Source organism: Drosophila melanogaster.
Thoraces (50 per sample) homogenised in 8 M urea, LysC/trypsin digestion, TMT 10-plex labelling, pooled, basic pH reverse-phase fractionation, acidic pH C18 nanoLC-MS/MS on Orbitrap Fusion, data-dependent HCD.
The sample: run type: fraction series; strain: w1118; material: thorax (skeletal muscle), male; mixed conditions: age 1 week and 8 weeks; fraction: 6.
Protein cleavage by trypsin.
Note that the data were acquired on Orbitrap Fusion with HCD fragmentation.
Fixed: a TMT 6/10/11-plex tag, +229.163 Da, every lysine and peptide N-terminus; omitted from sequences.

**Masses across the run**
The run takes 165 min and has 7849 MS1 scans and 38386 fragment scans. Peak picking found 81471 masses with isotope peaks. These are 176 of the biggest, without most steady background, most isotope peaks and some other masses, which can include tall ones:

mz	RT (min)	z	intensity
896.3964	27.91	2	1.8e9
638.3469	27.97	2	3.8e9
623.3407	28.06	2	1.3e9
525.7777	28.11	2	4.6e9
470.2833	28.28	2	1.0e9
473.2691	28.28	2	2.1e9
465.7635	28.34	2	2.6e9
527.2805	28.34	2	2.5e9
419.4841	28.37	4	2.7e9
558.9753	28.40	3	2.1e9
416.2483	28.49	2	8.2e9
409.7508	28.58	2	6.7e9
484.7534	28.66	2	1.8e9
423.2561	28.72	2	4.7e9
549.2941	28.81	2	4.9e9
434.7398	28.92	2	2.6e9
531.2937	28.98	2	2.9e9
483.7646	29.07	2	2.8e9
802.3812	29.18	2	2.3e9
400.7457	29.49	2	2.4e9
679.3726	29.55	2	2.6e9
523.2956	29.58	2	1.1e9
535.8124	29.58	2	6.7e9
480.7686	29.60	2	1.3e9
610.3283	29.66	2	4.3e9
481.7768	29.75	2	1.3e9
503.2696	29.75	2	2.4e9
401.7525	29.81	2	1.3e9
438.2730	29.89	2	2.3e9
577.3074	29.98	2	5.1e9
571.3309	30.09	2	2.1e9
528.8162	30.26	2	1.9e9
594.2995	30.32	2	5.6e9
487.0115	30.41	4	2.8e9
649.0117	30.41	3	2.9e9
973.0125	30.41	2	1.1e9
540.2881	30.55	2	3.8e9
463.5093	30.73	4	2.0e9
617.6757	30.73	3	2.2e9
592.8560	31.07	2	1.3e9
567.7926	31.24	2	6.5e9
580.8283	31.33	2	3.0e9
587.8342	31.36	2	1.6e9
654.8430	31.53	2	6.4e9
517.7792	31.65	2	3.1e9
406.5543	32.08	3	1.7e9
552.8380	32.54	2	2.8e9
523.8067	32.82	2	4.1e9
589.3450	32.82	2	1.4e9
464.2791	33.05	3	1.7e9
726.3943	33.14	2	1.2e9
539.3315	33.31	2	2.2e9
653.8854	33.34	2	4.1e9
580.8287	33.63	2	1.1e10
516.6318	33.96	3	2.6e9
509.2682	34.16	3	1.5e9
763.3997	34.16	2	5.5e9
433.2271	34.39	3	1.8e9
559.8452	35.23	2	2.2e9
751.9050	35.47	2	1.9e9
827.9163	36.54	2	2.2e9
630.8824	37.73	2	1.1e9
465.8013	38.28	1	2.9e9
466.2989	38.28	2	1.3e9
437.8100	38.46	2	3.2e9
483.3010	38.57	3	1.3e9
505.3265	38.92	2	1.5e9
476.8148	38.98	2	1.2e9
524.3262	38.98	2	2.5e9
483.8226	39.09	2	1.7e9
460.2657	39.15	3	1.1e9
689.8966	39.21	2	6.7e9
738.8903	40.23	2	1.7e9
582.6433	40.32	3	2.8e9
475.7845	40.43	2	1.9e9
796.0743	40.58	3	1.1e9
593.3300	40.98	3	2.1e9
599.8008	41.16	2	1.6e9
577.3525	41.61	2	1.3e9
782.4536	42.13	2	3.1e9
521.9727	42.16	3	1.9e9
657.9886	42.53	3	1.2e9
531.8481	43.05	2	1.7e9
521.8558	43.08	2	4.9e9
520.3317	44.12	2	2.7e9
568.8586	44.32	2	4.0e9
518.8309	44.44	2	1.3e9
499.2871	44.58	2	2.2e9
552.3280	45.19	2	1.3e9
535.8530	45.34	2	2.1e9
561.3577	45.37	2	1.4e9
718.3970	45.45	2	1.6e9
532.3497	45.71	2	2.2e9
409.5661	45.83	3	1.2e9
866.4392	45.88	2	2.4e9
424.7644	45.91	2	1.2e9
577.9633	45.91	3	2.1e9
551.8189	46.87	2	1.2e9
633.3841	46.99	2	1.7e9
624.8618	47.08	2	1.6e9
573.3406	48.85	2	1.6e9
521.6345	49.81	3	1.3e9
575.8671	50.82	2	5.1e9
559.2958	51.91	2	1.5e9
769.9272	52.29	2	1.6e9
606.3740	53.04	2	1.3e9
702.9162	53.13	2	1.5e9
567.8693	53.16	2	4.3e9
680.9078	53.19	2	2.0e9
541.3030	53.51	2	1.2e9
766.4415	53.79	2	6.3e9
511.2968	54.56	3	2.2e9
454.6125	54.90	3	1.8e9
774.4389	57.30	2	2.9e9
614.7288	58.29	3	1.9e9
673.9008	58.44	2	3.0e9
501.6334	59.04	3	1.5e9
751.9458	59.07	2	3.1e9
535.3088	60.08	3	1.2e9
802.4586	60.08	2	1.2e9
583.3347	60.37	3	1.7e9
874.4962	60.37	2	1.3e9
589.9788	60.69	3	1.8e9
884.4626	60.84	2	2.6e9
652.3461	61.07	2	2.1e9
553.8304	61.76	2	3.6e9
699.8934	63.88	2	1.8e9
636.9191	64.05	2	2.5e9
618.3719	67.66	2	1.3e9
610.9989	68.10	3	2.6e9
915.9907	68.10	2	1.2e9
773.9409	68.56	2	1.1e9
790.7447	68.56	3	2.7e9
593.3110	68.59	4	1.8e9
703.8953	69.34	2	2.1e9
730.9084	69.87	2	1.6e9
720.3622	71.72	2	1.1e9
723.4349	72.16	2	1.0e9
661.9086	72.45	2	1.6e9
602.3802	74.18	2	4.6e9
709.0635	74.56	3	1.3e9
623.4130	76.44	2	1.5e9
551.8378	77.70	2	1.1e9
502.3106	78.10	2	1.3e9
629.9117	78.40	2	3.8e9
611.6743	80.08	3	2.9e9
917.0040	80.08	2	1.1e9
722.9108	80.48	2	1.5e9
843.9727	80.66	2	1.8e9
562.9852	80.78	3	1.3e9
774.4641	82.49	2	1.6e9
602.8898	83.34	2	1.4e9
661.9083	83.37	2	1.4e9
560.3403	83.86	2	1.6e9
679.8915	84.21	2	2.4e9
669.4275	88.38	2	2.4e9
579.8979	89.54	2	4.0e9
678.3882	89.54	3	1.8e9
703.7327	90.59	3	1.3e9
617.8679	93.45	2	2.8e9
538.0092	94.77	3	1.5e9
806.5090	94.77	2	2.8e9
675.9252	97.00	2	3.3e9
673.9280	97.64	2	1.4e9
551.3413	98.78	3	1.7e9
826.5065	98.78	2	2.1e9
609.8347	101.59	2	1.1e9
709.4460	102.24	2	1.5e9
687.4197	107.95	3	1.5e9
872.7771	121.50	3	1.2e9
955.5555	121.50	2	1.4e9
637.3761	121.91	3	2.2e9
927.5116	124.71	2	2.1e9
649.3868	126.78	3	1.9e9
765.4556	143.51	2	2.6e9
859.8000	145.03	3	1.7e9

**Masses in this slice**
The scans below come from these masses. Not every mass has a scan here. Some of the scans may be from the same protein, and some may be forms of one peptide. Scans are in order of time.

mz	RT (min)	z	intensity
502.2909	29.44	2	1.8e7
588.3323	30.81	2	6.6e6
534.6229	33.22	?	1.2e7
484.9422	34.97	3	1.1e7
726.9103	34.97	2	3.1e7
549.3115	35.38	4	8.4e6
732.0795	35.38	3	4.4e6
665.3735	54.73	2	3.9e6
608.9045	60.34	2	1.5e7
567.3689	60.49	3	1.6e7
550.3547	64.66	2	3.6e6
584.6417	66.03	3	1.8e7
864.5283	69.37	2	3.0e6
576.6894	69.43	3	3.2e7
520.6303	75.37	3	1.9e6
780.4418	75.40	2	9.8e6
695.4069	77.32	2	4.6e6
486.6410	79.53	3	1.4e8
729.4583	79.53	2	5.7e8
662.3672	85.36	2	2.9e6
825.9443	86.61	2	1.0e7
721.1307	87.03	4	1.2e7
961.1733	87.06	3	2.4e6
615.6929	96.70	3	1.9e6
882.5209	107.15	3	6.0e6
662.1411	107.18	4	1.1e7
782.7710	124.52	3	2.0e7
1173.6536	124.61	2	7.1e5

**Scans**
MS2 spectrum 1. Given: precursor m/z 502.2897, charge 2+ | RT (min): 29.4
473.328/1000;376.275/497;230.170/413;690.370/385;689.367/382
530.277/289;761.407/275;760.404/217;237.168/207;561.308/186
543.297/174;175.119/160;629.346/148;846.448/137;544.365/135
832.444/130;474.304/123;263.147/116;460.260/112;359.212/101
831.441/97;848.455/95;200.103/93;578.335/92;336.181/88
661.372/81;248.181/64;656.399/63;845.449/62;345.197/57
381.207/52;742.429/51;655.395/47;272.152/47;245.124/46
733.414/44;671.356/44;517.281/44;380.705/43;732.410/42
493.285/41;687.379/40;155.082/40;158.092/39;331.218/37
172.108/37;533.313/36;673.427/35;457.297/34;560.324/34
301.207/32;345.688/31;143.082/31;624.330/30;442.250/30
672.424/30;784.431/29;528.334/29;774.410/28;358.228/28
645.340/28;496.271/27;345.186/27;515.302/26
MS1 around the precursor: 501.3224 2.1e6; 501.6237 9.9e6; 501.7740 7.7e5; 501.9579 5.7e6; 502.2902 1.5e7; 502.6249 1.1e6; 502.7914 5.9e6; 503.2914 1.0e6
What each peak is: 175.119 [y1] | 474.304 [y4] | 530.277 [b3] | 629.346 [b4] | 742.429 [b5] | 158.092 [y1-17] | 245.124 [y2-17] | 493.285 [precursor-18^2] | 230.170 [tag ion]
Best candidate: GQDVISR
Probability correct: 90%
Close rivals: none
Protein: beta-mannosidase (beta-Man, Q9VMY5)

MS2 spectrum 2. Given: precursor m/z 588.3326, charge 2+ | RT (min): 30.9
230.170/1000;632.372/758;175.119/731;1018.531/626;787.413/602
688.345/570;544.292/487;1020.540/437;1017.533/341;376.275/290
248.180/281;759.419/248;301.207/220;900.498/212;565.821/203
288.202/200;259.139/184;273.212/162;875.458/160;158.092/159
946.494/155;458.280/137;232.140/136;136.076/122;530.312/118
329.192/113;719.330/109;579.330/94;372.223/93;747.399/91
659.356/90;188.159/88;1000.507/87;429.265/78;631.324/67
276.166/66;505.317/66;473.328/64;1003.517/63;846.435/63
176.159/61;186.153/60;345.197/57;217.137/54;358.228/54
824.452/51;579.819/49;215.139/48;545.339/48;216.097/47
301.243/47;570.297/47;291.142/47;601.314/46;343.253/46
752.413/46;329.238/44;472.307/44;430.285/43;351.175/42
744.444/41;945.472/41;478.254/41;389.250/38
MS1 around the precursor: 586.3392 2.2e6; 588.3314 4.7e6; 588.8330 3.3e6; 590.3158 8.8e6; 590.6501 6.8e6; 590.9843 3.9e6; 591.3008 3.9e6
What each peak is: 175.119 [y1] | 276.166 [y2] | 389.250 [y3] | 545.339 [y5] | 632.372 [y6] | 747.399 [y7] | 875.458 [y8] | 301.207 [b1] | 429.265 [b2] | 544.292 [b3] | 631.324 [b4] | 688.345 [b5] | 787.413 [b6] | 900.498 [b7] | 158.092 [y1-17] | 259.139 [y2-17] | 372.223 [y3-17] | 273.212 [a1] | 759.419 [a6] | 579.330 [precursor-18^2] | 579.819 [precursor-17^2] | 215.139 [internal LT] | 230.170 [tag ion]
Best candidate: AQDSGVLTR
Probability correct: 99%
Close rivals: none
Protein: Dual specificity protein phosphatase MPK-4 (MKP-4, Q9VWF4)

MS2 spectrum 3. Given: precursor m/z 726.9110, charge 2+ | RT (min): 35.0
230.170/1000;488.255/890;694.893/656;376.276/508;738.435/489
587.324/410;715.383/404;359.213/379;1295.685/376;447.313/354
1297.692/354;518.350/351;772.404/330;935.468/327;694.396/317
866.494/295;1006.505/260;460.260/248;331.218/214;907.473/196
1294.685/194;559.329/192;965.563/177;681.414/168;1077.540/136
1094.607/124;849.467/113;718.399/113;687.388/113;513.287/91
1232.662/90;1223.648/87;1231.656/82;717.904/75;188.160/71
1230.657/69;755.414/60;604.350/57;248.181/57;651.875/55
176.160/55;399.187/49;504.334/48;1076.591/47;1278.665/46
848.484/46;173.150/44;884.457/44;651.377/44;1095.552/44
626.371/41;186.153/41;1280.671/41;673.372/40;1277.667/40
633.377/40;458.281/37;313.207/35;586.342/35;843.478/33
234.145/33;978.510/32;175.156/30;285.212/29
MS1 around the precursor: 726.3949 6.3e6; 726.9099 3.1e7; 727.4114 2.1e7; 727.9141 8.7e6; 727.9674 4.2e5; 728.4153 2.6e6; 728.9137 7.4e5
What each peak is: 376.276 [y1] | 447.313 [y2] | 518.350 [y3] | 681.414 [y4] | 738.435 [y5] | 866.494 [y6] | 965.563 [y7] | 1094.607 [y8] | 359.213 [b1] | 488.255 [b2] | 587.324 [b3] | 715.383 [b4] | 772.404 [b5] | 935.468 [b6] | 1006.505 [b7] | 1077.540 [b8] | 849.467 [y6-17] | 1076.591 [y8-18] | 331.218 [a1] | 460.260 [a2] | 559.329 [a3] | 687.388 [a4] | 907.473 [a6] | 978.510 [a7] | 717.904 [precursor-18^2] | 718.399 [precursor-17^2] | 230.170 [tag ion]
Best candidate: EEVQGYAAK
Probability correct: 99%
Close rivals: none
Protein: AP-2 complex subunit alpha (AP-2alpha, P91926)

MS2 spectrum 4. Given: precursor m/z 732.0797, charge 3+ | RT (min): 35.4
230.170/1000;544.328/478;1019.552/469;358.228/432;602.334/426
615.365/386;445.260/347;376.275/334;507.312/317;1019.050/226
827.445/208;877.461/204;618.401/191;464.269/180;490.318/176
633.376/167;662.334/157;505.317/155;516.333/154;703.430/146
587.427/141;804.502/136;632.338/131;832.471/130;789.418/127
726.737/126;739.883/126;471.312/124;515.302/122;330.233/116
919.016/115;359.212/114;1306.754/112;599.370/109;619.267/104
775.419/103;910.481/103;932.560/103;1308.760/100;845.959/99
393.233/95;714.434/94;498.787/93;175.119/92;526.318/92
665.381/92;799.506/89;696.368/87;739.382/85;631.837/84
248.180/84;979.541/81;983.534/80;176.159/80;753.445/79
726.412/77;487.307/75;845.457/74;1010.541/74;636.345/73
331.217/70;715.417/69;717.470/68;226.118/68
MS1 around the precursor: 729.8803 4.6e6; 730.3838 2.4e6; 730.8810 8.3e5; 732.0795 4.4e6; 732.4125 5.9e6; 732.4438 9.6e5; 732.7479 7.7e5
What each peak is: 376.275 [y1] | 505.317 [y2] | 618.401 [y3] | 717.470 [y4] | 804.502 [y5] | 932.560 [y6] | 359.212 [b1] | 515.302 [b3] | 498.787 [b7^2] | 631.837 [b9^2] | 739.382 [b11^2] | 845.457 [b13^2] | 753.445 [b5-17] | 979.541 [b7-17] | 331.217 [a1] | 487.307 [a3] | 230.170 [tag ion] | 632.338 [b9^2 13C] | 739.883 [b11^2 13C] | 845.959 [b13^2 13C]
Best candidate: EGVVRPEHEQSVLEK
Probability correct: 99%
Close rivals: none
Protein: Probable cytochrome P450 12a5, mitochondrial (Cyp12a5, Q9VE01)

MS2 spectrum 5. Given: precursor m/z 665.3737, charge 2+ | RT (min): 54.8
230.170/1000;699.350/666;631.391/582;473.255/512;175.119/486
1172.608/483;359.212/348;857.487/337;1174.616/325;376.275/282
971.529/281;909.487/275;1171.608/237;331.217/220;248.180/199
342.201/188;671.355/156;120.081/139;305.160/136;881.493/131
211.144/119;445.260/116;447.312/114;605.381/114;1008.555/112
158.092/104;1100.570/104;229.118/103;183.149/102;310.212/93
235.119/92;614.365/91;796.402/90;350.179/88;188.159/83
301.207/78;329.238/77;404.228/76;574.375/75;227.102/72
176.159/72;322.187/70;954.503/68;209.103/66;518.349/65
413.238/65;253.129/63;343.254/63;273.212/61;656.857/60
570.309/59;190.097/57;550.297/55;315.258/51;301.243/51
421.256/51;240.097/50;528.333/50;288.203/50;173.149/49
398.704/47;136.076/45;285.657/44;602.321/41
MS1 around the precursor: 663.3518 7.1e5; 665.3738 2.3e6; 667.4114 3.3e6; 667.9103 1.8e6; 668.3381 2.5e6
What each peak is: 175.119 [y1] | 322.187 [y2] | 421.256 [y3] | 631.391 [y5] | 857.487 [y7] | 971.529 [y8] | 359.212 [b1] | 473.255 [b2] | 570.309 [b3] | 699.350 [b4] | 796.402 [b5] | 909.487 [b6] | 1008.555 [b7] | 158.092 [y1-17] | 305.160 [y2-17] | 404.228 [y3-17] | 614.365 [y5-17] | 954.503 [y8-17] | 331.217 [a1] | 445.260 [a2] | 671.355 [a4] | 881.493 [a6] | 656.857 [precursor-17^2] | 183.149 [internal PI-28] | 211.144 [internal PI] | 227.102 [internal PE] | 310.212 [internal PIV] | 120.081 [immonium F] | 230.170 [tag ion]
Best candidate: ENPEPIVFR
Probability correct: 99%
Close rivals: none
Protein: Dual specificity protein phosphatase MPK-4 (MKP-4, Q9VWF4)

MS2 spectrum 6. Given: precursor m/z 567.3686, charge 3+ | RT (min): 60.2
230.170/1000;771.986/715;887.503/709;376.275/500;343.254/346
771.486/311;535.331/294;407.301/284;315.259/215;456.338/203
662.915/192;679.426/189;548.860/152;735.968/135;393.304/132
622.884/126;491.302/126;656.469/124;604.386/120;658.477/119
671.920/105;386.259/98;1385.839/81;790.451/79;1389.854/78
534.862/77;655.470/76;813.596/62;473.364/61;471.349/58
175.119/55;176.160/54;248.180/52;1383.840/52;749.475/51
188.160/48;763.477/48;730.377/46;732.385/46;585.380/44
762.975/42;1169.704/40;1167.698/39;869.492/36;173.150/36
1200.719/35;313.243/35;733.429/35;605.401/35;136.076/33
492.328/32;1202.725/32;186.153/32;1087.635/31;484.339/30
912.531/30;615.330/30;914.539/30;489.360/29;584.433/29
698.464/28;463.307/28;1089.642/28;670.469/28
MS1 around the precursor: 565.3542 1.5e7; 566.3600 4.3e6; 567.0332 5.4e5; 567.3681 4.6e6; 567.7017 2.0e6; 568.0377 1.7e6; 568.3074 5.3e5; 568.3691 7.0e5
What each peak is: 376.275 [y1] | 491.302 [y2] | 604.386 [y3] | 733.429 [y4] | 790.451 [y5] | 887.503 [y6] | 622.884 [y7^2] | 679.426 [y8^2] | 343.254 [b1] | 456.338 [b2] | 813.596 [b3] | 407.301 [b3^2] | 484.339 [b5^2] | 548.860 [b6^2] | 605.401 [b7^2] | 662.915 [b8^2] | 869.492 [y6-18] | 315.259 [a1] | 471.349 [internal LK] | 230.170 [tag ion]
Best candidate: ILKPGEIDK
Probability correct: 99%
Close rivals: none
Protein: Extended synaptotagmin-like protein 2, isoform C (Esyt2, A0A0B4K6F9)

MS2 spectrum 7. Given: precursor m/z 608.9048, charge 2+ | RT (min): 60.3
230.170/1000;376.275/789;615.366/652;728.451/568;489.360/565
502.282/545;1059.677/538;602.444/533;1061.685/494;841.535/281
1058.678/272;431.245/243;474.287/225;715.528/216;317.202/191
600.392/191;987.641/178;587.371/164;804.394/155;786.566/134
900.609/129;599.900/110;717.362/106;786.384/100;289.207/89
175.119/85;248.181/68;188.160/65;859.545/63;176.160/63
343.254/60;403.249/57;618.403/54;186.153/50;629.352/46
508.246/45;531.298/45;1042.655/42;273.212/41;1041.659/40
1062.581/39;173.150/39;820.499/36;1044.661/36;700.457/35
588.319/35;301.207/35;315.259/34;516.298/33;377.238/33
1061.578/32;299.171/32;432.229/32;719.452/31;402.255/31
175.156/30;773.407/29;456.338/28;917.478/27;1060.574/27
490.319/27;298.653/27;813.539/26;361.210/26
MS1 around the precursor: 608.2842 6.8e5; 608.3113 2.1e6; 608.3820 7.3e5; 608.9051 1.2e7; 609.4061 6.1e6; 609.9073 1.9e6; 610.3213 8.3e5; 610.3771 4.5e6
What each peak is: 376.275 [y1] | 489.360 [y2] | 602.444 [y3] | 715.528 [y4] | 786.566 [y5] | 900.609 [y6] | 317.202 [b1] | 431.245 [b2] | 502.282 [b3] | 615.366 [b4] | 728.451 [b5] | 841.535 [b6] | 289.207 [a1] | 403.249 [a2] | 474.287 [a3] | 587.371 [a4] | 700.457 [a5] | 813.539 [a6] | 599.900 [precursor-18^2] | 600.392 [precursor-17^2] | 299.171 [internal NAI] | 230.170 [tag ion]
Best candidate: SNAIILK
Probability correct: 85%
Close rivals: SNAILLK (prob. 10%)
Protein: Intermembrane lipid transfer protein Vps13D (Vps13D, Q9VU08)

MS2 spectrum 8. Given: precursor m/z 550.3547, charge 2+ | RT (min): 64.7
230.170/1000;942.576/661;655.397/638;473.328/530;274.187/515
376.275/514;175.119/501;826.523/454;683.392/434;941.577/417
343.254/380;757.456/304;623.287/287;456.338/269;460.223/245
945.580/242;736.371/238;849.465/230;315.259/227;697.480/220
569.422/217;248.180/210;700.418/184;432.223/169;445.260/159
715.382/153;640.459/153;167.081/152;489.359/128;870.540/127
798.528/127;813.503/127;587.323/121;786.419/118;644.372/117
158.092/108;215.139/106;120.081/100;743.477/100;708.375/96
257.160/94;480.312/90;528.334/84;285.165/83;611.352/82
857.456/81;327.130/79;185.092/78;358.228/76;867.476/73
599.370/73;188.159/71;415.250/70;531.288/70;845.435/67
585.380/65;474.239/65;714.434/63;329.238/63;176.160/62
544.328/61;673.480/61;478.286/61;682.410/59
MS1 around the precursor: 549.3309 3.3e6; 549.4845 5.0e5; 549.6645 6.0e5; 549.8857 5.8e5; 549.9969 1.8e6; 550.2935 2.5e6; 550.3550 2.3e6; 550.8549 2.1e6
What each peak is: 175.119 [y1] | 531.288 [y4] | 644.372 [y5] | 757.456 [y6] | 343.254 [b1] | 456.338 [b2] | 569.422 [b3] | 158.092 [y1-17] | 315.259 [a1] | 230.170 [tag ion]
Best candidate: LLLNLER
Probability correct: 50%
Close rivals: ILLQDLR (prob. 5%); ILVVGDVR (prob. 5%)

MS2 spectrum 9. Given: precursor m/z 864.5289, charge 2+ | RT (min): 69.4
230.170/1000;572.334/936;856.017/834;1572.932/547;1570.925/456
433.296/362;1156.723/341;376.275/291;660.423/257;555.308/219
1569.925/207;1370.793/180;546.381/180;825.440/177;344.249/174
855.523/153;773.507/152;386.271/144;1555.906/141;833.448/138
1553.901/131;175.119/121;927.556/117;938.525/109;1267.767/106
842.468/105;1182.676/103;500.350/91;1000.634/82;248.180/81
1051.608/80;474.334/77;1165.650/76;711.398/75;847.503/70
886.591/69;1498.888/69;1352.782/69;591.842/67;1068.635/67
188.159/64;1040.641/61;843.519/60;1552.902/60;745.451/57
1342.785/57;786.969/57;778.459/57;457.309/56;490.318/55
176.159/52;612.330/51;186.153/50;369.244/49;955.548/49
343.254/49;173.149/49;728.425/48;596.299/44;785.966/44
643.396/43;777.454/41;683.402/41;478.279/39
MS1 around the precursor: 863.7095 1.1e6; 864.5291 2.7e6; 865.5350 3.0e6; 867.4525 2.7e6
What each peak is: 376.275 [y1] | 433.296 [y2] | 546.381 [y3] | 660.423 [y4] | 773.507 [y5] | 886.591 [y6] | 1000.634 [y7] | 1156.723 [y9] | 1342.785 [y11] | 386.271 [b1] | 457.309 [b2] | 572.334 [b3] | 728.425 [b5] | 842.468 [b6] | 955.548 [b7] | 478.279 [b7^2] | 1068.635 [b8] | 1182.676 [b9] | 591.842 [b9^2] | 1352.782 [b11] | 643.396 [y4-17] | 555.308 [b3-17] | 612.330 [b4-17] | 711.398 [b5-17] | 825.440 [b6-17] | 938.525 [b7-17] | 1051.608 [b8-17] | 1165.650 [b9-17] | 927.556 [a7] | 1040.641 [a8] | 855.523 [precursor-18^2] | 856.017 [precursor-17^2] | 230.170 [tag ion]
Best candidate: RADGVNILNLGK
Probability correct: 99%
Close rivals: none
Protein: Small ribosomal subunit protein uS2 (sta, P38979)

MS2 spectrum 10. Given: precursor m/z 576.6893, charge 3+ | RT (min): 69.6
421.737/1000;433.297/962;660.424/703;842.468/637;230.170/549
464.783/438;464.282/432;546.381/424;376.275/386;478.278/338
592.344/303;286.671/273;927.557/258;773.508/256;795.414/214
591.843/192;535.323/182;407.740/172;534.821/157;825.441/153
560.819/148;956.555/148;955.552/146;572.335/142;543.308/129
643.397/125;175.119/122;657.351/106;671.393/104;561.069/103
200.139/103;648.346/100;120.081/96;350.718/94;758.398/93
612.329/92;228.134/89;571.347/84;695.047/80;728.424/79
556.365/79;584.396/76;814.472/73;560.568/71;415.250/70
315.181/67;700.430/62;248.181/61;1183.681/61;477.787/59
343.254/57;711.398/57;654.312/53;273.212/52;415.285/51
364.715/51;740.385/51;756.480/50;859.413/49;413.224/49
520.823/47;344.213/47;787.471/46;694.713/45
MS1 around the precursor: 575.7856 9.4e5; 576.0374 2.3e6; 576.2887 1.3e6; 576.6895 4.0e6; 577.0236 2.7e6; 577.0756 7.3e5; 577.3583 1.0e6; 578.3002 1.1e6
The same neutral mass as scan 9, at another charge and at about the same time. Recurring here: scan 9's b7, b7^2, b9^2, y1, y2, y3, y4 and y5.
What each peak is: 376.275 [y1] | 433.297 [y2] | 546.381 [y3] | 660.424 [y4] | 773.508 [y5] | 572.335 [b3] | 286.671 [b3^2] | 315.181 [b4^2] | 728.424 [b5] | 364.715 [b5^2] | 842.468 [b6] | 421.737 [b6^2] | 955.552 [b7] | 478.278 [b7^2] | 534.821 [b8^2] | 591.843 [b9^2] | 415.285 [y2-18] | 643.397 [y4-17] | 756.480 [y5-17] | 612.329 [b4-17] | 711.398 [b5-17] | 825.441 [b6-17] | 413.224 [b6-17^2] | 700.430 [a5] | 814.472 [a6] | 927.557 [a7] | 200.139 [internal NI-28] | 228.134 [internal NI] | 230.170 [tag ion] | 535.323 [b8^2 13C] | 956.555 [b7 13C]
Best candidate: RADGVNILNLGK
Probability correct: 99%
Close rivals: none
Protein: Small ribosomal subunit protein uS2 (sta, P38979)

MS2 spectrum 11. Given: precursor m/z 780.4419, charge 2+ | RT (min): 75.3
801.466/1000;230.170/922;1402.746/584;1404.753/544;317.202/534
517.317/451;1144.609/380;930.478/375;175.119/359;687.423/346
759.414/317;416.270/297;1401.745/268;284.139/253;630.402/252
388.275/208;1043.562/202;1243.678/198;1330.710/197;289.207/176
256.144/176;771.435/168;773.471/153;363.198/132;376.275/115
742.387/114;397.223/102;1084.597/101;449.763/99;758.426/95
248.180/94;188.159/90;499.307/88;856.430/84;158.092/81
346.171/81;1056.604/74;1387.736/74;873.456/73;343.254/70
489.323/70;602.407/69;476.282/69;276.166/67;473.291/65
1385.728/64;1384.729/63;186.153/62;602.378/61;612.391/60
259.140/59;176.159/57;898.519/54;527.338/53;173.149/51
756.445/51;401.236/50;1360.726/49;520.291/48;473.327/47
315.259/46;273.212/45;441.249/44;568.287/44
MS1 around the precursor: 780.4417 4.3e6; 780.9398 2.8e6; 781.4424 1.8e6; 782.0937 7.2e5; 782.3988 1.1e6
What each peak is: 175.119 [y1] | 276.166 [y2] | 363.198 [y3] | 476.282 [y4] | 759.414 [y6] | 873.456 [y7] | 930.478 [y8] | 1043.562 [y9] | 1144.609 [y10] | 1243.678 [y11] | 317.202 [b1] | 416.270 [b2] | 517.317 [b3] | 630.402 [b4] | 687.423 [b5] | 801.466 [b6] | 898.519 [b7] | 1084.597 [b8] | 158.092 [y1-17] | 259.140 [y2-17] | 346.171 [y3-17] | 742.387 [y6-17] | 856.430 [y7-17] | 499.307 [b3-18] | 612.391 [b4-18] | 289.207 [a1] | 388.275 [a2] | 489.323 [a3] | 602.407 [a4] | 773.471 [a6] | 1056.604 [a8] | 771.435 [precursor-18^2] | 256.144 [internal PW-28] | 284.139 [internal PW] | 397.223 [internal PWI] | 230.170 [tag ion]
Best candidate: SVTIGNPWISTR
Probability correct: 99%
Close rivals: none
Protein: Carboxypeptidase (CG7647, Q9VJN0)

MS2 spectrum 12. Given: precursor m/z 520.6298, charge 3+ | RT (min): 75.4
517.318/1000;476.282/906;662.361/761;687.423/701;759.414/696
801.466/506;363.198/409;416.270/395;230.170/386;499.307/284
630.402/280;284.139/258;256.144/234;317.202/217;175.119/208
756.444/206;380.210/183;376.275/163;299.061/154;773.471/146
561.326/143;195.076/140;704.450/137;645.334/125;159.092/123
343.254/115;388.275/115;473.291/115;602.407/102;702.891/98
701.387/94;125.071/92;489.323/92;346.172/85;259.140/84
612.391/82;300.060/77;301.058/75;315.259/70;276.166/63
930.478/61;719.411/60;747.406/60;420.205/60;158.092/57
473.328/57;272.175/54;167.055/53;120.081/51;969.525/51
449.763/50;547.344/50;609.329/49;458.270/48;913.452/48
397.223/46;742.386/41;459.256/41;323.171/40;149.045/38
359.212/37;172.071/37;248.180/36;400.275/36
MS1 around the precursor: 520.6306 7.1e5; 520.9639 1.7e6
The same neutral mass as scan 11, at another charge and at about the same time. Shared peaks include that scan's b5, b6, y1, y2, y3, y4, y6 and y8.
What each peak is: 175.119 [y1] | 276.166 [y2] | 363.198 [y3] | 476.282 [y4] | 662.361 [y5] | 759.414 [y6] | 380.210 [y6^2] | 930.478 [y8] | 317.202 [b1] | 416.270 [b2] | 517.318 [b3] | 630.402 [b4] | 687.423 [b5] | 801.466 [b6] | 158.092 [y1-17] | 259.140 [y2-17] | 346.172 [y3-17] | 458.270 [y4-18] | 459.256 [y4-17] | 645.334 [y5-17] | 323.171 [y5-17^2] | 742.386 [y6-17] | 913.452 [y8-17] | 499.307 [b3-18] | 612.391 [b4-18] | 388.275 [a2] | 489.323 [a3] | 602.407 [a4] | 773.471 [a6] | 172.071 [internal GN] | 256.144 [internal PW-28] | 284.139 [internal PW] | 397.223 [internal PWI] | 159.092 [immonium W] | 230.170 [tag ion]
Best candidate: SVTIGNPWISTR
Probability correct: 99%
Close rivals: none
Protein: Carboxypeptidase (CG7647, Q9VJN0)

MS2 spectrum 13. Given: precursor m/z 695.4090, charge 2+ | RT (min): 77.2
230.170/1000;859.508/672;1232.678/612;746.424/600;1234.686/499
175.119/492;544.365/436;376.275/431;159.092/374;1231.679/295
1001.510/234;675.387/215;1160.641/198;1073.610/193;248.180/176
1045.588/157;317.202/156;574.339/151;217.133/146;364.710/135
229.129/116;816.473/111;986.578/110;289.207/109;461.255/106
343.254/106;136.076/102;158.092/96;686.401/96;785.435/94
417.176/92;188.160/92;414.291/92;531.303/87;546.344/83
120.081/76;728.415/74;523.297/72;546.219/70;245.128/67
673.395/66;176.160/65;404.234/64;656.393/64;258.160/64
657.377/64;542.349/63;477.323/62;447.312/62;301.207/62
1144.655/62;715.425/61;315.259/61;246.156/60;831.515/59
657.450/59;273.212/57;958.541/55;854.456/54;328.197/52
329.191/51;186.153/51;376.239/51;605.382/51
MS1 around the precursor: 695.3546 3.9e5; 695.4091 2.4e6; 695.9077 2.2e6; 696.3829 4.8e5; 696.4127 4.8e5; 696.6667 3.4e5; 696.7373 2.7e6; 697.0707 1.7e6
What each peak is: 175.119 [y1] | 246.156 [y2] | 531.303 [y4] | 715.425 [y6] | 816.473 [y7] | 986.578 [y9] | 1073.610 [y10] | 317.202 [b1] | 404.234 [b2] | 461.255 [b3] | 574.339 [b4] | 675.387 [b5] | 746.424 [b6] | 859.508 [b7] | 1045.588 [b8] | 1144.655 [b9] | 158.092 [y1-17] | 229.129 [y2-17] | 328.197 [y3-17] | 657.377 [b5-18] | 728.415 [b6-18] | 289.207 [a1] | 376.239 [a2] | 546.344 [a4] | 831.515 [a7] | 686.401 [precursor-18^2] | 159.092 [immonium W] | 230.170 [tag ion]
Best candidate: SSGITAIWVAR
Probability correct: 99%
Close rivals: none
Protein: Coatomer subunit alpha (alphaCOP, O77285)

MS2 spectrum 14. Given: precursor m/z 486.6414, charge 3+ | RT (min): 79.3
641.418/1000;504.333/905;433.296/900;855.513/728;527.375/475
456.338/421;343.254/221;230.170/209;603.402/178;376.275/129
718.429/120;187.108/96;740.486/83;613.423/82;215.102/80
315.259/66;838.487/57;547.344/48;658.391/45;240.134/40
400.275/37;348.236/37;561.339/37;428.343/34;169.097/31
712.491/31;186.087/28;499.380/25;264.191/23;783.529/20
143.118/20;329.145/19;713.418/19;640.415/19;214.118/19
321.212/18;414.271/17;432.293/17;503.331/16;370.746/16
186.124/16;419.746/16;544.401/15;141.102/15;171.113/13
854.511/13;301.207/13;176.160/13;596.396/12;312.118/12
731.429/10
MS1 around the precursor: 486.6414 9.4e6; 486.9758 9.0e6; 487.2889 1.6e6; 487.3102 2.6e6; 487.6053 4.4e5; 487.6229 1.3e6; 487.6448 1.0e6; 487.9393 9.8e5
What each peak is: 376.275 [y1] | 433.296 [y2] | 504.333 [y3] | 603.402 [y4] | 718.429 [y5] | 343.254 [b1] | 456.338 [b2] | 527.375 [b3] | 641.418 [b4] | 740.486 [b5] | 855.513 [b6] | 838.487 [b6-17] | 315.259 [a1] | 428.343 [a2] | 499.380 [a3] | 613.423 [a4] | 712.491 [a5] | 143.118 [internal VA-28] | 171.113 [internal VA] | 186.087 [internal AN] | 186.124 [internal NV-28] | 187.108 [internal VD-28] | 214.118 [internal NV] | 215.102 [internal VD] | 329.145 [internal NVD] | 230.170 [tag ion]
Best candidate: LLANVDVAGK
Probability correct: 99%
Close rivals: none
Protein: (S)-3-amino-2-methylpropionate transaminase (Gabat, Q8MYV0)

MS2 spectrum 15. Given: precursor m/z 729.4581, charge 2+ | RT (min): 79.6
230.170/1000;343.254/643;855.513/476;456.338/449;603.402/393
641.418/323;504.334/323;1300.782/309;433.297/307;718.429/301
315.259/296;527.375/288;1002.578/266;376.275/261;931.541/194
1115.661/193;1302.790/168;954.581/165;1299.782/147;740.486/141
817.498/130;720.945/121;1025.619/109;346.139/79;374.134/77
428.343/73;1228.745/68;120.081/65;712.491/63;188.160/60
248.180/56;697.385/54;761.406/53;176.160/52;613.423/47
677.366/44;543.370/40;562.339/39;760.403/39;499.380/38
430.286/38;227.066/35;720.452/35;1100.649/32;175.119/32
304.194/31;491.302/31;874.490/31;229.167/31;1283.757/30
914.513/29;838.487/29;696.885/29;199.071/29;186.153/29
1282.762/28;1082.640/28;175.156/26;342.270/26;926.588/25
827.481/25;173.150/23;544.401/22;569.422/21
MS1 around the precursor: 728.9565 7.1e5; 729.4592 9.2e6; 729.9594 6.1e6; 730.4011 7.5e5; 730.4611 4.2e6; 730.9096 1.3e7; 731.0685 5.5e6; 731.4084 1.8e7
Same neutral mass as scan 14, in a different charge state and at about the same time. Recurring here: that scan's b4, b5, b6, y1, y2, y3, y4 and y5.
What each peak is: 376.275 [y1] | 433.297 [y2] | 504.334 [y3] | 603.402 [y4] | 718.429 [y5] | 817.498 [y6] | 931.541 [y7] | 1002.578 [y8] | 1115.661 [y9] | 343.254 [b1] | 456.338 [b2] | 527.375 [b3] | 641.418 [b4] | 740.486 [b5] | 855.513 [b6] | 954.581 [b7] | 1025.619 [b8] | 1082.640 [b9] | 914.513 [y7-17] | 838.487 [b6-17] | 315.259 [a1] | 428.343 [a2] | 499.380 [a3] | 613.423 [a4] | 712.491 [a5] | 926.588 [a7] | 720.452 [precursor-18^2] | 720.945 [precursor-17^2] | 230.170 [tag ion]
Best candidate: LLANVDVAGK
Probability correct: 99%
Close rivals: none
Protein: (S)-3-amino-2-methylpropionate transaminase (Gabat, Q8MYV0)

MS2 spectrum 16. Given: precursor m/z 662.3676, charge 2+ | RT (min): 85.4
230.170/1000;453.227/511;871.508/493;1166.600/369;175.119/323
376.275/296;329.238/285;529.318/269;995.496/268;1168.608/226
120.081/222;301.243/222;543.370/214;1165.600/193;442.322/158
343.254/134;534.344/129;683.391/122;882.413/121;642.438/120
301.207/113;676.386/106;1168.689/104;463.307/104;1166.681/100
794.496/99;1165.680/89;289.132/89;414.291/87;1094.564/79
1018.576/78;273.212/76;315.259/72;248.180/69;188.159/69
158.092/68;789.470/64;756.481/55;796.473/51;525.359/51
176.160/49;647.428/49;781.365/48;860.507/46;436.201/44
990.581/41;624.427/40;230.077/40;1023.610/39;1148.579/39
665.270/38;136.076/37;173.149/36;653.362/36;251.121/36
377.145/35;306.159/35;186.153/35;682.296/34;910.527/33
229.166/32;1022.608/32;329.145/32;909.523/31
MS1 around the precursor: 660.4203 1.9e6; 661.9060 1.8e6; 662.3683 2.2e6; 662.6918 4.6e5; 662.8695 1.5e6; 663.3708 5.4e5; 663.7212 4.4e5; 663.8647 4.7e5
What each peak is: 175.119 [y1] | 306.159 [y2] | 453.227 [y3] | 682.296 [y5] | 781.365 [y6] | 882.413 [y7] | 995.496 [y8] | 329.238 [b1] | 442.322 [b2] | 543.370 [b3] | 642.438 [b4] | 756.481 [b5] | 871.508 [b6] | 1018.576 [b7] | 158.092 [y1-17] | 289.132 [y2-17] | 436.201 [y3-17] | 665.270 [y5-17] | 525.359 [b3-18] | 624.427 [b4-18] | 301.243 [a1] | 990.581 [a7] | 653.362 [precursor-18^2] | 230.077 [internal ND] | 329.145 [internal VND] | 377.145 [internal NDF] | 120.081 [immonium F] | 230.170 [tag ion]
Best candidate: VLTVNDFMR
Probability correct: 99%
Close rivals: none
Protein: beta-mannosidase (beta-Man, Q9VMY5)
Apparently also in the isolation window: ALDFIASK (2+), giving 376.275 [y1] | 414.291 [b2] | 463.307 [y2] | 529.318 [b3] | 534.344 [y3] | 647.428 [y4] | 676.386 [b4] | 789.470 [b5] | 794.496 [y5] | 860.507 [b6] | 909.523 [y6] | 1022.608 [y7]

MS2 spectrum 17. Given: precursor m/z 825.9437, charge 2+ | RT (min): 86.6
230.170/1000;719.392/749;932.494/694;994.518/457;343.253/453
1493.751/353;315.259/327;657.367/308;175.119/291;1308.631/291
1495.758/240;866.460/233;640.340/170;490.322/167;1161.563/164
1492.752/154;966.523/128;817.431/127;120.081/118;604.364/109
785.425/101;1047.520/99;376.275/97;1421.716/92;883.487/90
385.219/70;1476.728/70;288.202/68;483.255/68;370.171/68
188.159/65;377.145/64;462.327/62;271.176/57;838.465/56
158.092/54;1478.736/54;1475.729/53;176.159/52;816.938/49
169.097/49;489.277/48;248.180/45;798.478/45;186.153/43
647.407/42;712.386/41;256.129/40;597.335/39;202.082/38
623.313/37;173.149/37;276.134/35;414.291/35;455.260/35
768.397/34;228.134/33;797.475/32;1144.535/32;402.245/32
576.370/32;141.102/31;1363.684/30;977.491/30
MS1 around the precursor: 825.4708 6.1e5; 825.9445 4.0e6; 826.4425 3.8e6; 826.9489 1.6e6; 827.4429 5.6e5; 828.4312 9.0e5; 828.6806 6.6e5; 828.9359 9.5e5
What each peak is: 175.119 [y1] | 288.202 [y2] | 402.245 [y3] | 489.277 [y4] | 657.367 [y6] | 785.425 [y7] | 932.494 [y8] | 1047.520 [y9] | 1161.563 [y10] | 1308.631 [y11] | 343.253 [b1] | 490.322 [b2] | 604.364 [b3] | 719.392 [b4] | 866.460 [b5] | 994.518 [b6] | 1363.684 [b10] | 158.092 [y1-17] | 271.176 [y2-17] | 385.219 [y3-17] | 640.340 [y6-17] | 768.397 [y7-17] | 1144.535 [y10-17] | 977.491 [b6-17] | 315.259 [a1] | 462.327 [a2] | 576.370 [a3] | 838.465 [a5] | 966.523 [a6] | 816.938 [precursor-18^2] | 817.431 [precursor-17^2] | 141.102 [internal PA-28] | 169.097 [internal PA] | 202.082 [internal SN] | 228.134 [internal NL] | 256.129 [internal PAS] | 276.134 [internal FQ] | 370.171 [internal PASN] | 377.145 [internal FND] | 483.255 [internal PASNL] | 120.081 [immonium F] | 230.170 [tag ion]
Best candidate: LFNDFQPASNLR
Probability correct: 99%
Close rivals: none
Protein: RE33981p (anon-EST:Posey268, Q9W5T4)

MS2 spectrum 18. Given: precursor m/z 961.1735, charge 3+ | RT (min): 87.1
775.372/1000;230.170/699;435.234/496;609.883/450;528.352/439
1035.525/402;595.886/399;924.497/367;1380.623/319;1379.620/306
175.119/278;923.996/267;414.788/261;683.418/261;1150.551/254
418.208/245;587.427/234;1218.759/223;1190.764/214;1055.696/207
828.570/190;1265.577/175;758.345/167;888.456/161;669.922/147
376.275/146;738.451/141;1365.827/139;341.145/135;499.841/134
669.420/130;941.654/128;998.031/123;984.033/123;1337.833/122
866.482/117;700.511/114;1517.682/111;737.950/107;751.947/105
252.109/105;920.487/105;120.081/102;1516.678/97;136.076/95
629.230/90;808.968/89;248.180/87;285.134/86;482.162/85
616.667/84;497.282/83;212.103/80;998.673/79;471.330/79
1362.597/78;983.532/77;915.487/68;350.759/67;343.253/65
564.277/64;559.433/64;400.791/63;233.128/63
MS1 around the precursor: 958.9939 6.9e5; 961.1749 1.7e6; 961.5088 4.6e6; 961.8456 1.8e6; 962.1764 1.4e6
What each peak is: 175.119 [y1] | 435.234 [y3] | 564.277 [y4] | 775.372 [y6] | 888.456 [y7] | 1035.525 [y8] | 1150.551 [y9] | 1265.577 [y10] | 1379.620 [y11] | 1516.678 [y12] | 587.427 [b1] | 700.511 [b2] | 350.759 [b2^2] | 828.570 [b3] | 414.788 [b3^2] | 941.654 [b4] | 471.330 [b4^2] | 998.673 [b5] | 499.841 [b5^2] | 1055.696 [b6] | 528.352 [b6^2] | 1218.759 [b7] | 609.883 [b7^2] | 1365.827 [b8] | 683.418 [b8^2] | 751.947 [b9^2] | 808.968 [b10^2] | 866.482 [b11^2] | 923.996 [b12^2] | 418.208 [y3-17] | 758.345 [y6-17] | 1362.597 [y11-17] | 915.487 [b12-17^2] | 559.433 [a1] | 1190.764 [a7] | 1337.833 [a8] | 212.103 [internal PN] | 252.109 [internal HN] | 285.134 [internal FH] | 341.145 [internal PNE] | 482.162 [internal HNDD] | 120.081 [immonium F] | 136.076 [immonium Y] | 230.170 [tag ion] | 924.497 [b12^2 13C] | 1380.623 [y11 13C] | 1517.682 [y12 13C]
Best candidate: KLQLGGYFHNDDFIPNEPYR
Probability correct: 99%
Close rivals: none
Protein: (S)-3-amino-2-methylpropionate transaminase (Gabat, Q8MYV0)

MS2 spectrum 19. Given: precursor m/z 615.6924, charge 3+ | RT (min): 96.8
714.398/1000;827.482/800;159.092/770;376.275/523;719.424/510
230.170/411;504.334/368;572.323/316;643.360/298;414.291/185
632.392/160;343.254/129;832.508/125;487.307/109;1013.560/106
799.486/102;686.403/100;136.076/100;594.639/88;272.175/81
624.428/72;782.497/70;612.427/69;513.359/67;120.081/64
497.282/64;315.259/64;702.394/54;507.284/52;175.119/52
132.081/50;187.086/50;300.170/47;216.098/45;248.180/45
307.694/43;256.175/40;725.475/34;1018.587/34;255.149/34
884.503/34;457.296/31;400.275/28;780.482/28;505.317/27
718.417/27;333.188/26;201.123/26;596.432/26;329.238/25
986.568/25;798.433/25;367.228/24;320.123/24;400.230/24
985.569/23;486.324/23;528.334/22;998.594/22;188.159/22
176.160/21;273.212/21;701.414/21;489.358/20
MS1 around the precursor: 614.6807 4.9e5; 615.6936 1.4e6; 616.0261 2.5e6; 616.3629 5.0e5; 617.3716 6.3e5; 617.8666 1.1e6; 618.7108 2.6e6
What each peak is: 376.275 [y1] | 504.334 [y2] | 632.392 [y3] | 719.424 [y4] | 832.508 [y5] | 1018.587 [y6] | 343.254 [b1] | 457.296 [b2] | 572.323 [b3] | 643.360 [b4] | 714.398 [b5] | 827.482 [b6] | 1013.560 [b7] | 486.324 [y2-18] | 487.307 [y2-17] | 701.414 [y4-18] | 702.394 [y4-17] | 315.259 [a1] | 686.403 [a5] | 799.486 [a6] | 985.569 [a7] | 201.123 [internal LS] | 216.098 [internal SQ] | 272.175 [internal IW-28] | 300.170 [internal IW] | 159.092 [immonium W] | 230.170 [tag ion] | 986.568 [a7 13C]
Best candidate: INDAAIWLSQQK
Probability correct: 99%
Close rivals: none
Protein: Intermembrane lipid transfer protein Vps13D (Vps13D, Q9VU08)

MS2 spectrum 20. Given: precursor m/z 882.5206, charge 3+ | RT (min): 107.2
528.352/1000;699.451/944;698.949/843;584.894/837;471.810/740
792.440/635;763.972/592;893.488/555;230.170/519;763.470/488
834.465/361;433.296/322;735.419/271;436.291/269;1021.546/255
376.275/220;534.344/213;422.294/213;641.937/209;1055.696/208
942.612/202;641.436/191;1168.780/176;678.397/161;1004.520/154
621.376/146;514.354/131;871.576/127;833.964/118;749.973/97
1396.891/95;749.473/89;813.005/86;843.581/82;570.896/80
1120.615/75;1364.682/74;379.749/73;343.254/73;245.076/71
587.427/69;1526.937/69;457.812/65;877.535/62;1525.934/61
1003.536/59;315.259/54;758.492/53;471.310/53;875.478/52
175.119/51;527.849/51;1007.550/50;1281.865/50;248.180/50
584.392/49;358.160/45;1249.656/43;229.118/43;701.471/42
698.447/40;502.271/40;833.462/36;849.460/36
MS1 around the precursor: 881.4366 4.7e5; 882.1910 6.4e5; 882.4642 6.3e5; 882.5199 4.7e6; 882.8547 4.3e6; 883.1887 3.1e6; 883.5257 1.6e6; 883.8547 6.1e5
What each peak is: 376.275 [y1] | 433.296 [y2] | 534.344 [y3] | 621.376 [y4] | 678.397 [y5] | 735.419 [y6] | 792.440 [y7] | 893.488 [y8] | 1021.546 [y9] | 1120.615 [y10] | 1249.656 [y11] | 1364.682 [y12] | 587.427 [b1] | 701.471 [b2] | 758.492 [b3] | 379.749 [b3^2] | 871.576 [b4] | 436.291 [b4^2] | 942.612 [b5] | 471.810 [b5^2] | 1055.696 [b6] | 528.352 [b6^2] | 1168.780 [b7] | 584.894 [b7^2] | 1281.865 [b8] | 641.436 [b8^2] | 1396.891 [b9] | 698.949 [b9^2] | 1525.934 [b10] | 763.470 [b10^2] | 813.005 [b11^2] | 875.478 [y8-18] | 1003.536 [y9-18] | 1004.520 [y9-17] | 502.271 [y9-18^2] | 843.581 [a4] | 229.118 [internal ID] | 245.076 [internal DE] | 358.160 [internal IDE] | 230.170 [tag ion] | 641.937 [b8^2 13C] | 699.451 [b9^2 13C] | 763.972 [b10^2 13C] | 1526.937 [b10 13C]
Best candidate: KNGIALLIDEVQTGGGSTGK
Probability correct: 99%
Close rivals: none
Protein: (S)-3-amino-2-methylpropionate transaminase (Gabat, Q8MYV0)

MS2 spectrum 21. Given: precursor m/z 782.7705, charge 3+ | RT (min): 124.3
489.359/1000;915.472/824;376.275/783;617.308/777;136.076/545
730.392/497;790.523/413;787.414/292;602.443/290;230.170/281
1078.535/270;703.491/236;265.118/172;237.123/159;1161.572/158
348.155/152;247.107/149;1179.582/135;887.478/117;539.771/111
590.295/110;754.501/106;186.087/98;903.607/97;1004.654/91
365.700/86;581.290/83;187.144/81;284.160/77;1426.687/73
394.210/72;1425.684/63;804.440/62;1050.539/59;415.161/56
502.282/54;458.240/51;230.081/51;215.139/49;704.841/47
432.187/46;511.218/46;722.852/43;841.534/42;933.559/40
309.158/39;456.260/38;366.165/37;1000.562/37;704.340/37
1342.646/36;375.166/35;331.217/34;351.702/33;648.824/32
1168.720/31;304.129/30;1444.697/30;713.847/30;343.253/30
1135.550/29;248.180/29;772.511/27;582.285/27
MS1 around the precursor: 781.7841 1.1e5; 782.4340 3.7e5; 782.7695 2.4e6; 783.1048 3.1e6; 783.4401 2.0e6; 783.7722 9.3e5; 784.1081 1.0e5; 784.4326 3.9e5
What each peak is: 376.275 [y1] | 489.359 [y2] | 602.443 [y3] | 703.491 [y4] | 790.523 [y5] | 903.607 [y6] | 1004.654 [y7] | 331.217 [b1] | 502.282 [b3] | 617.308 [b4] | 730.392 [b5] | 787.414 [b6] | 915.472 [b7] | 1078.535 [b8] | 1179.582 [b9] | 1342.646 [b10] | 772.511 [y5-18] | 1161.572 [b9-18] | 1425.684 [b11-18] | 887.478 [a7] | 1050.539 [a8] | 186.087 [internal GQ] | 187.144 [internal TL-28] | 215.139 [internal TL] | 237.123 [internal YT-28] | 247.107 [internal YT-18] | 265.118 [internal YT] | 348.155 [internal TYT-18] | 366.165 [internal TYT] | 136.076 [immonium Y] | 230.170 [tag ion] | 1426.687 [b11-18 13C]
Best candidate: TGNDIGQYTYTLSTLLK
Probability correct: 99%
Close rivals: none
Protein: Extended synaptotagmin-like protein 2, isoform C (Esyt2, A0A0B4K6F9)

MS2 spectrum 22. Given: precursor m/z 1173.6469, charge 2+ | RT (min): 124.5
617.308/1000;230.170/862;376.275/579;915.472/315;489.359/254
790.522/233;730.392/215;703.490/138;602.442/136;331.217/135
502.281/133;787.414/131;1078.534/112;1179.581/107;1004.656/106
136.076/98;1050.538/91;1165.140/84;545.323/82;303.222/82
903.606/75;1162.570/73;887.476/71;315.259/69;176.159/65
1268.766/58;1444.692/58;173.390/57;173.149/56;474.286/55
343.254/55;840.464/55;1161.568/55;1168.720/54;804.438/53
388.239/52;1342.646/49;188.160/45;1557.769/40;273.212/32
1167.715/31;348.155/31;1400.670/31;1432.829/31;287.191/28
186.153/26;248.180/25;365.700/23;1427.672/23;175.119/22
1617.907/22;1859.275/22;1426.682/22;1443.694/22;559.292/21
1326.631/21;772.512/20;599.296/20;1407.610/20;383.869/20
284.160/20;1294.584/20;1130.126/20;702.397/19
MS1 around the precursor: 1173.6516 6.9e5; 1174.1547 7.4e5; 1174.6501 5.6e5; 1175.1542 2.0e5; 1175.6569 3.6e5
The same neutral mass as scan 21, at another charge and at about the same time. The peaks in common include scan 21's b10, y1, y2, y3, y4, y5, y6 and y7.
What each peak is: 376.275 [y1] | 489.359 [y2] | 602.442 [y3] | 703.490 [y4] | 790.522 [y5] | 903.606 [y6] | 1004.656 [y7] | 1167.715 [y8] | 1268.766 [y9] | 331.217 [b1] | 388.239 [b2] | 502.281 [b3] | 617.308 [b4] | 730.392 [b5] | 787.414 [b6] | 915.472 [b7] | 1078.534 [b8] | 1179.581 [b9] | 1342.646 [b10] | 1443.694 [b11] | 772.512 [y5-18] | 599.296 [b4-18] | 1161.568 [b9-18] | 303.222 [a1] | 474.286 [a3] | 702.397 [a5] | 887.476 [a7] | 1050.538 [a8] | 1165.140 [precursor-17^2] | 136.076 [immonium Y] | 230.170 [tag ion] | 1162.570 [b9-18 13C]
Best candidate: TGNDIGQYTYTLSTLLK
Probability correct: 99%
Close rivals: none
Protein: Extended synaptotagmin-like protein 2, isoform C (Esyt2, A0A0B4K6F9)

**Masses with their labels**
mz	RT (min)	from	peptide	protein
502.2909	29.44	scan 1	GQDVISR	beta-Man
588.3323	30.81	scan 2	AQDSGVLTR	MKP-4
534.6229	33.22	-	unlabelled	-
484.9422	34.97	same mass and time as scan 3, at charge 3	EEVQGYAAK	AP-2alpha
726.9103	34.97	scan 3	EEVQGYAAK	AP-2alpha
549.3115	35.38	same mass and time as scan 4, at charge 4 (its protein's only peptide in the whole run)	EGVVRPEHEQSVLEK	Cyp12a5 (rests on one peptide)
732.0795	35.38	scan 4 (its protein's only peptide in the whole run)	EGVVRPEHEQSVLEK	Cyp12a5 (rests on one peptide)
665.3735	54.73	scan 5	ENPEPIVFR	MKP-4
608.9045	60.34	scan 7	SNAIILK	Vps13D
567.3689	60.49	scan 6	ILKPGEIDK	Esyt2
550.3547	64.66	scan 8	LLLNLER (uncertain)	-
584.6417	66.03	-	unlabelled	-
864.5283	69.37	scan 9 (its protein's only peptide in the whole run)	RADGVNILNLGK	sta (rests on one peptide)
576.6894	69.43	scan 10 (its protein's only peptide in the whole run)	RADGVNILNLGK	sta (rests on one peptide)
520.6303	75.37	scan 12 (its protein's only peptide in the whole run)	SVTIGNPWISTR	Carboxypeptidase (Q9VJN0) (rests on one peptide)
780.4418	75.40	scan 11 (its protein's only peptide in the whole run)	SVTIGNPWISTR	Carboxypeptidase (Q9VJN0) (rests on one peptide)
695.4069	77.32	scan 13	SSGITAIWVAR	alphaCOP
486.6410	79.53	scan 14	LLANVDVAGK	Gabat
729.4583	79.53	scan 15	LLANVDVAGK	Gabat
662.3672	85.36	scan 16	VLTVNDFMR	beta-Man
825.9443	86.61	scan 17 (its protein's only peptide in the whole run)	LFNDFQPASNLR	anon-EST:Posey268 (rests on one peptide)
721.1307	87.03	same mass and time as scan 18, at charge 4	KLQLGGYFHNDDFIPNEPYR	Gabat
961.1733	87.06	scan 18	KLQLGGYFHNDDFIPNEPYR	Gabat
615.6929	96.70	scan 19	INDAAIWLSQQK	Vps13D
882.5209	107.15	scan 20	KNGIALLIDEVQTGGGSTGK	Gabat
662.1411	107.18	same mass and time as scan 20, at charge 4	KNGIALLIDEVQTGGGSTGK	Gabat
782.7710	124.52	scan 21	TGNDIGQYTYTLSTLLK	Esyt2
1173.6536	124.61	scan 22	TGNDIGQYTYTLSTLLK	Esyt2

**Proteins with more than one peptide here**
- Scans 1 and 16: 2 peptides of beta-mannosidase (beta-Man, Q9VMY5). These scans cover residues 796-802 and 900-908 of its 908 residues.
- Scans 2 and 5: 2 peptides of Dual specificity protein phosphatase MPK-4 (MKP-4, Q9VWF4). These scans cover residues 21-29 and 225-233 of its 387 residues.
- Scans 6, 21 and 22: 2 peptides of Extended synaptotagmin-like protein 2, isoform C (Esyt2, A0A0B4K6F9). These scans cover residues 571-587 and 617-625 of its 853 residues.
- Scans 7 and 19: 2 peptides of Intermembrane lipid transfer protein Vps13D (Vps13D, Q9VU08). These scans cover residues 2191-2197 and 2324-2335 of its 3919 residues.
- Scans 14, 15, 18 and 20: 3 peptides of (S)-3-amino-2-methylpropionate transaminase (Gabat, Q8MYV0). These scans cover residues 305-324, 345-364 and 391-400 of its 486 residues.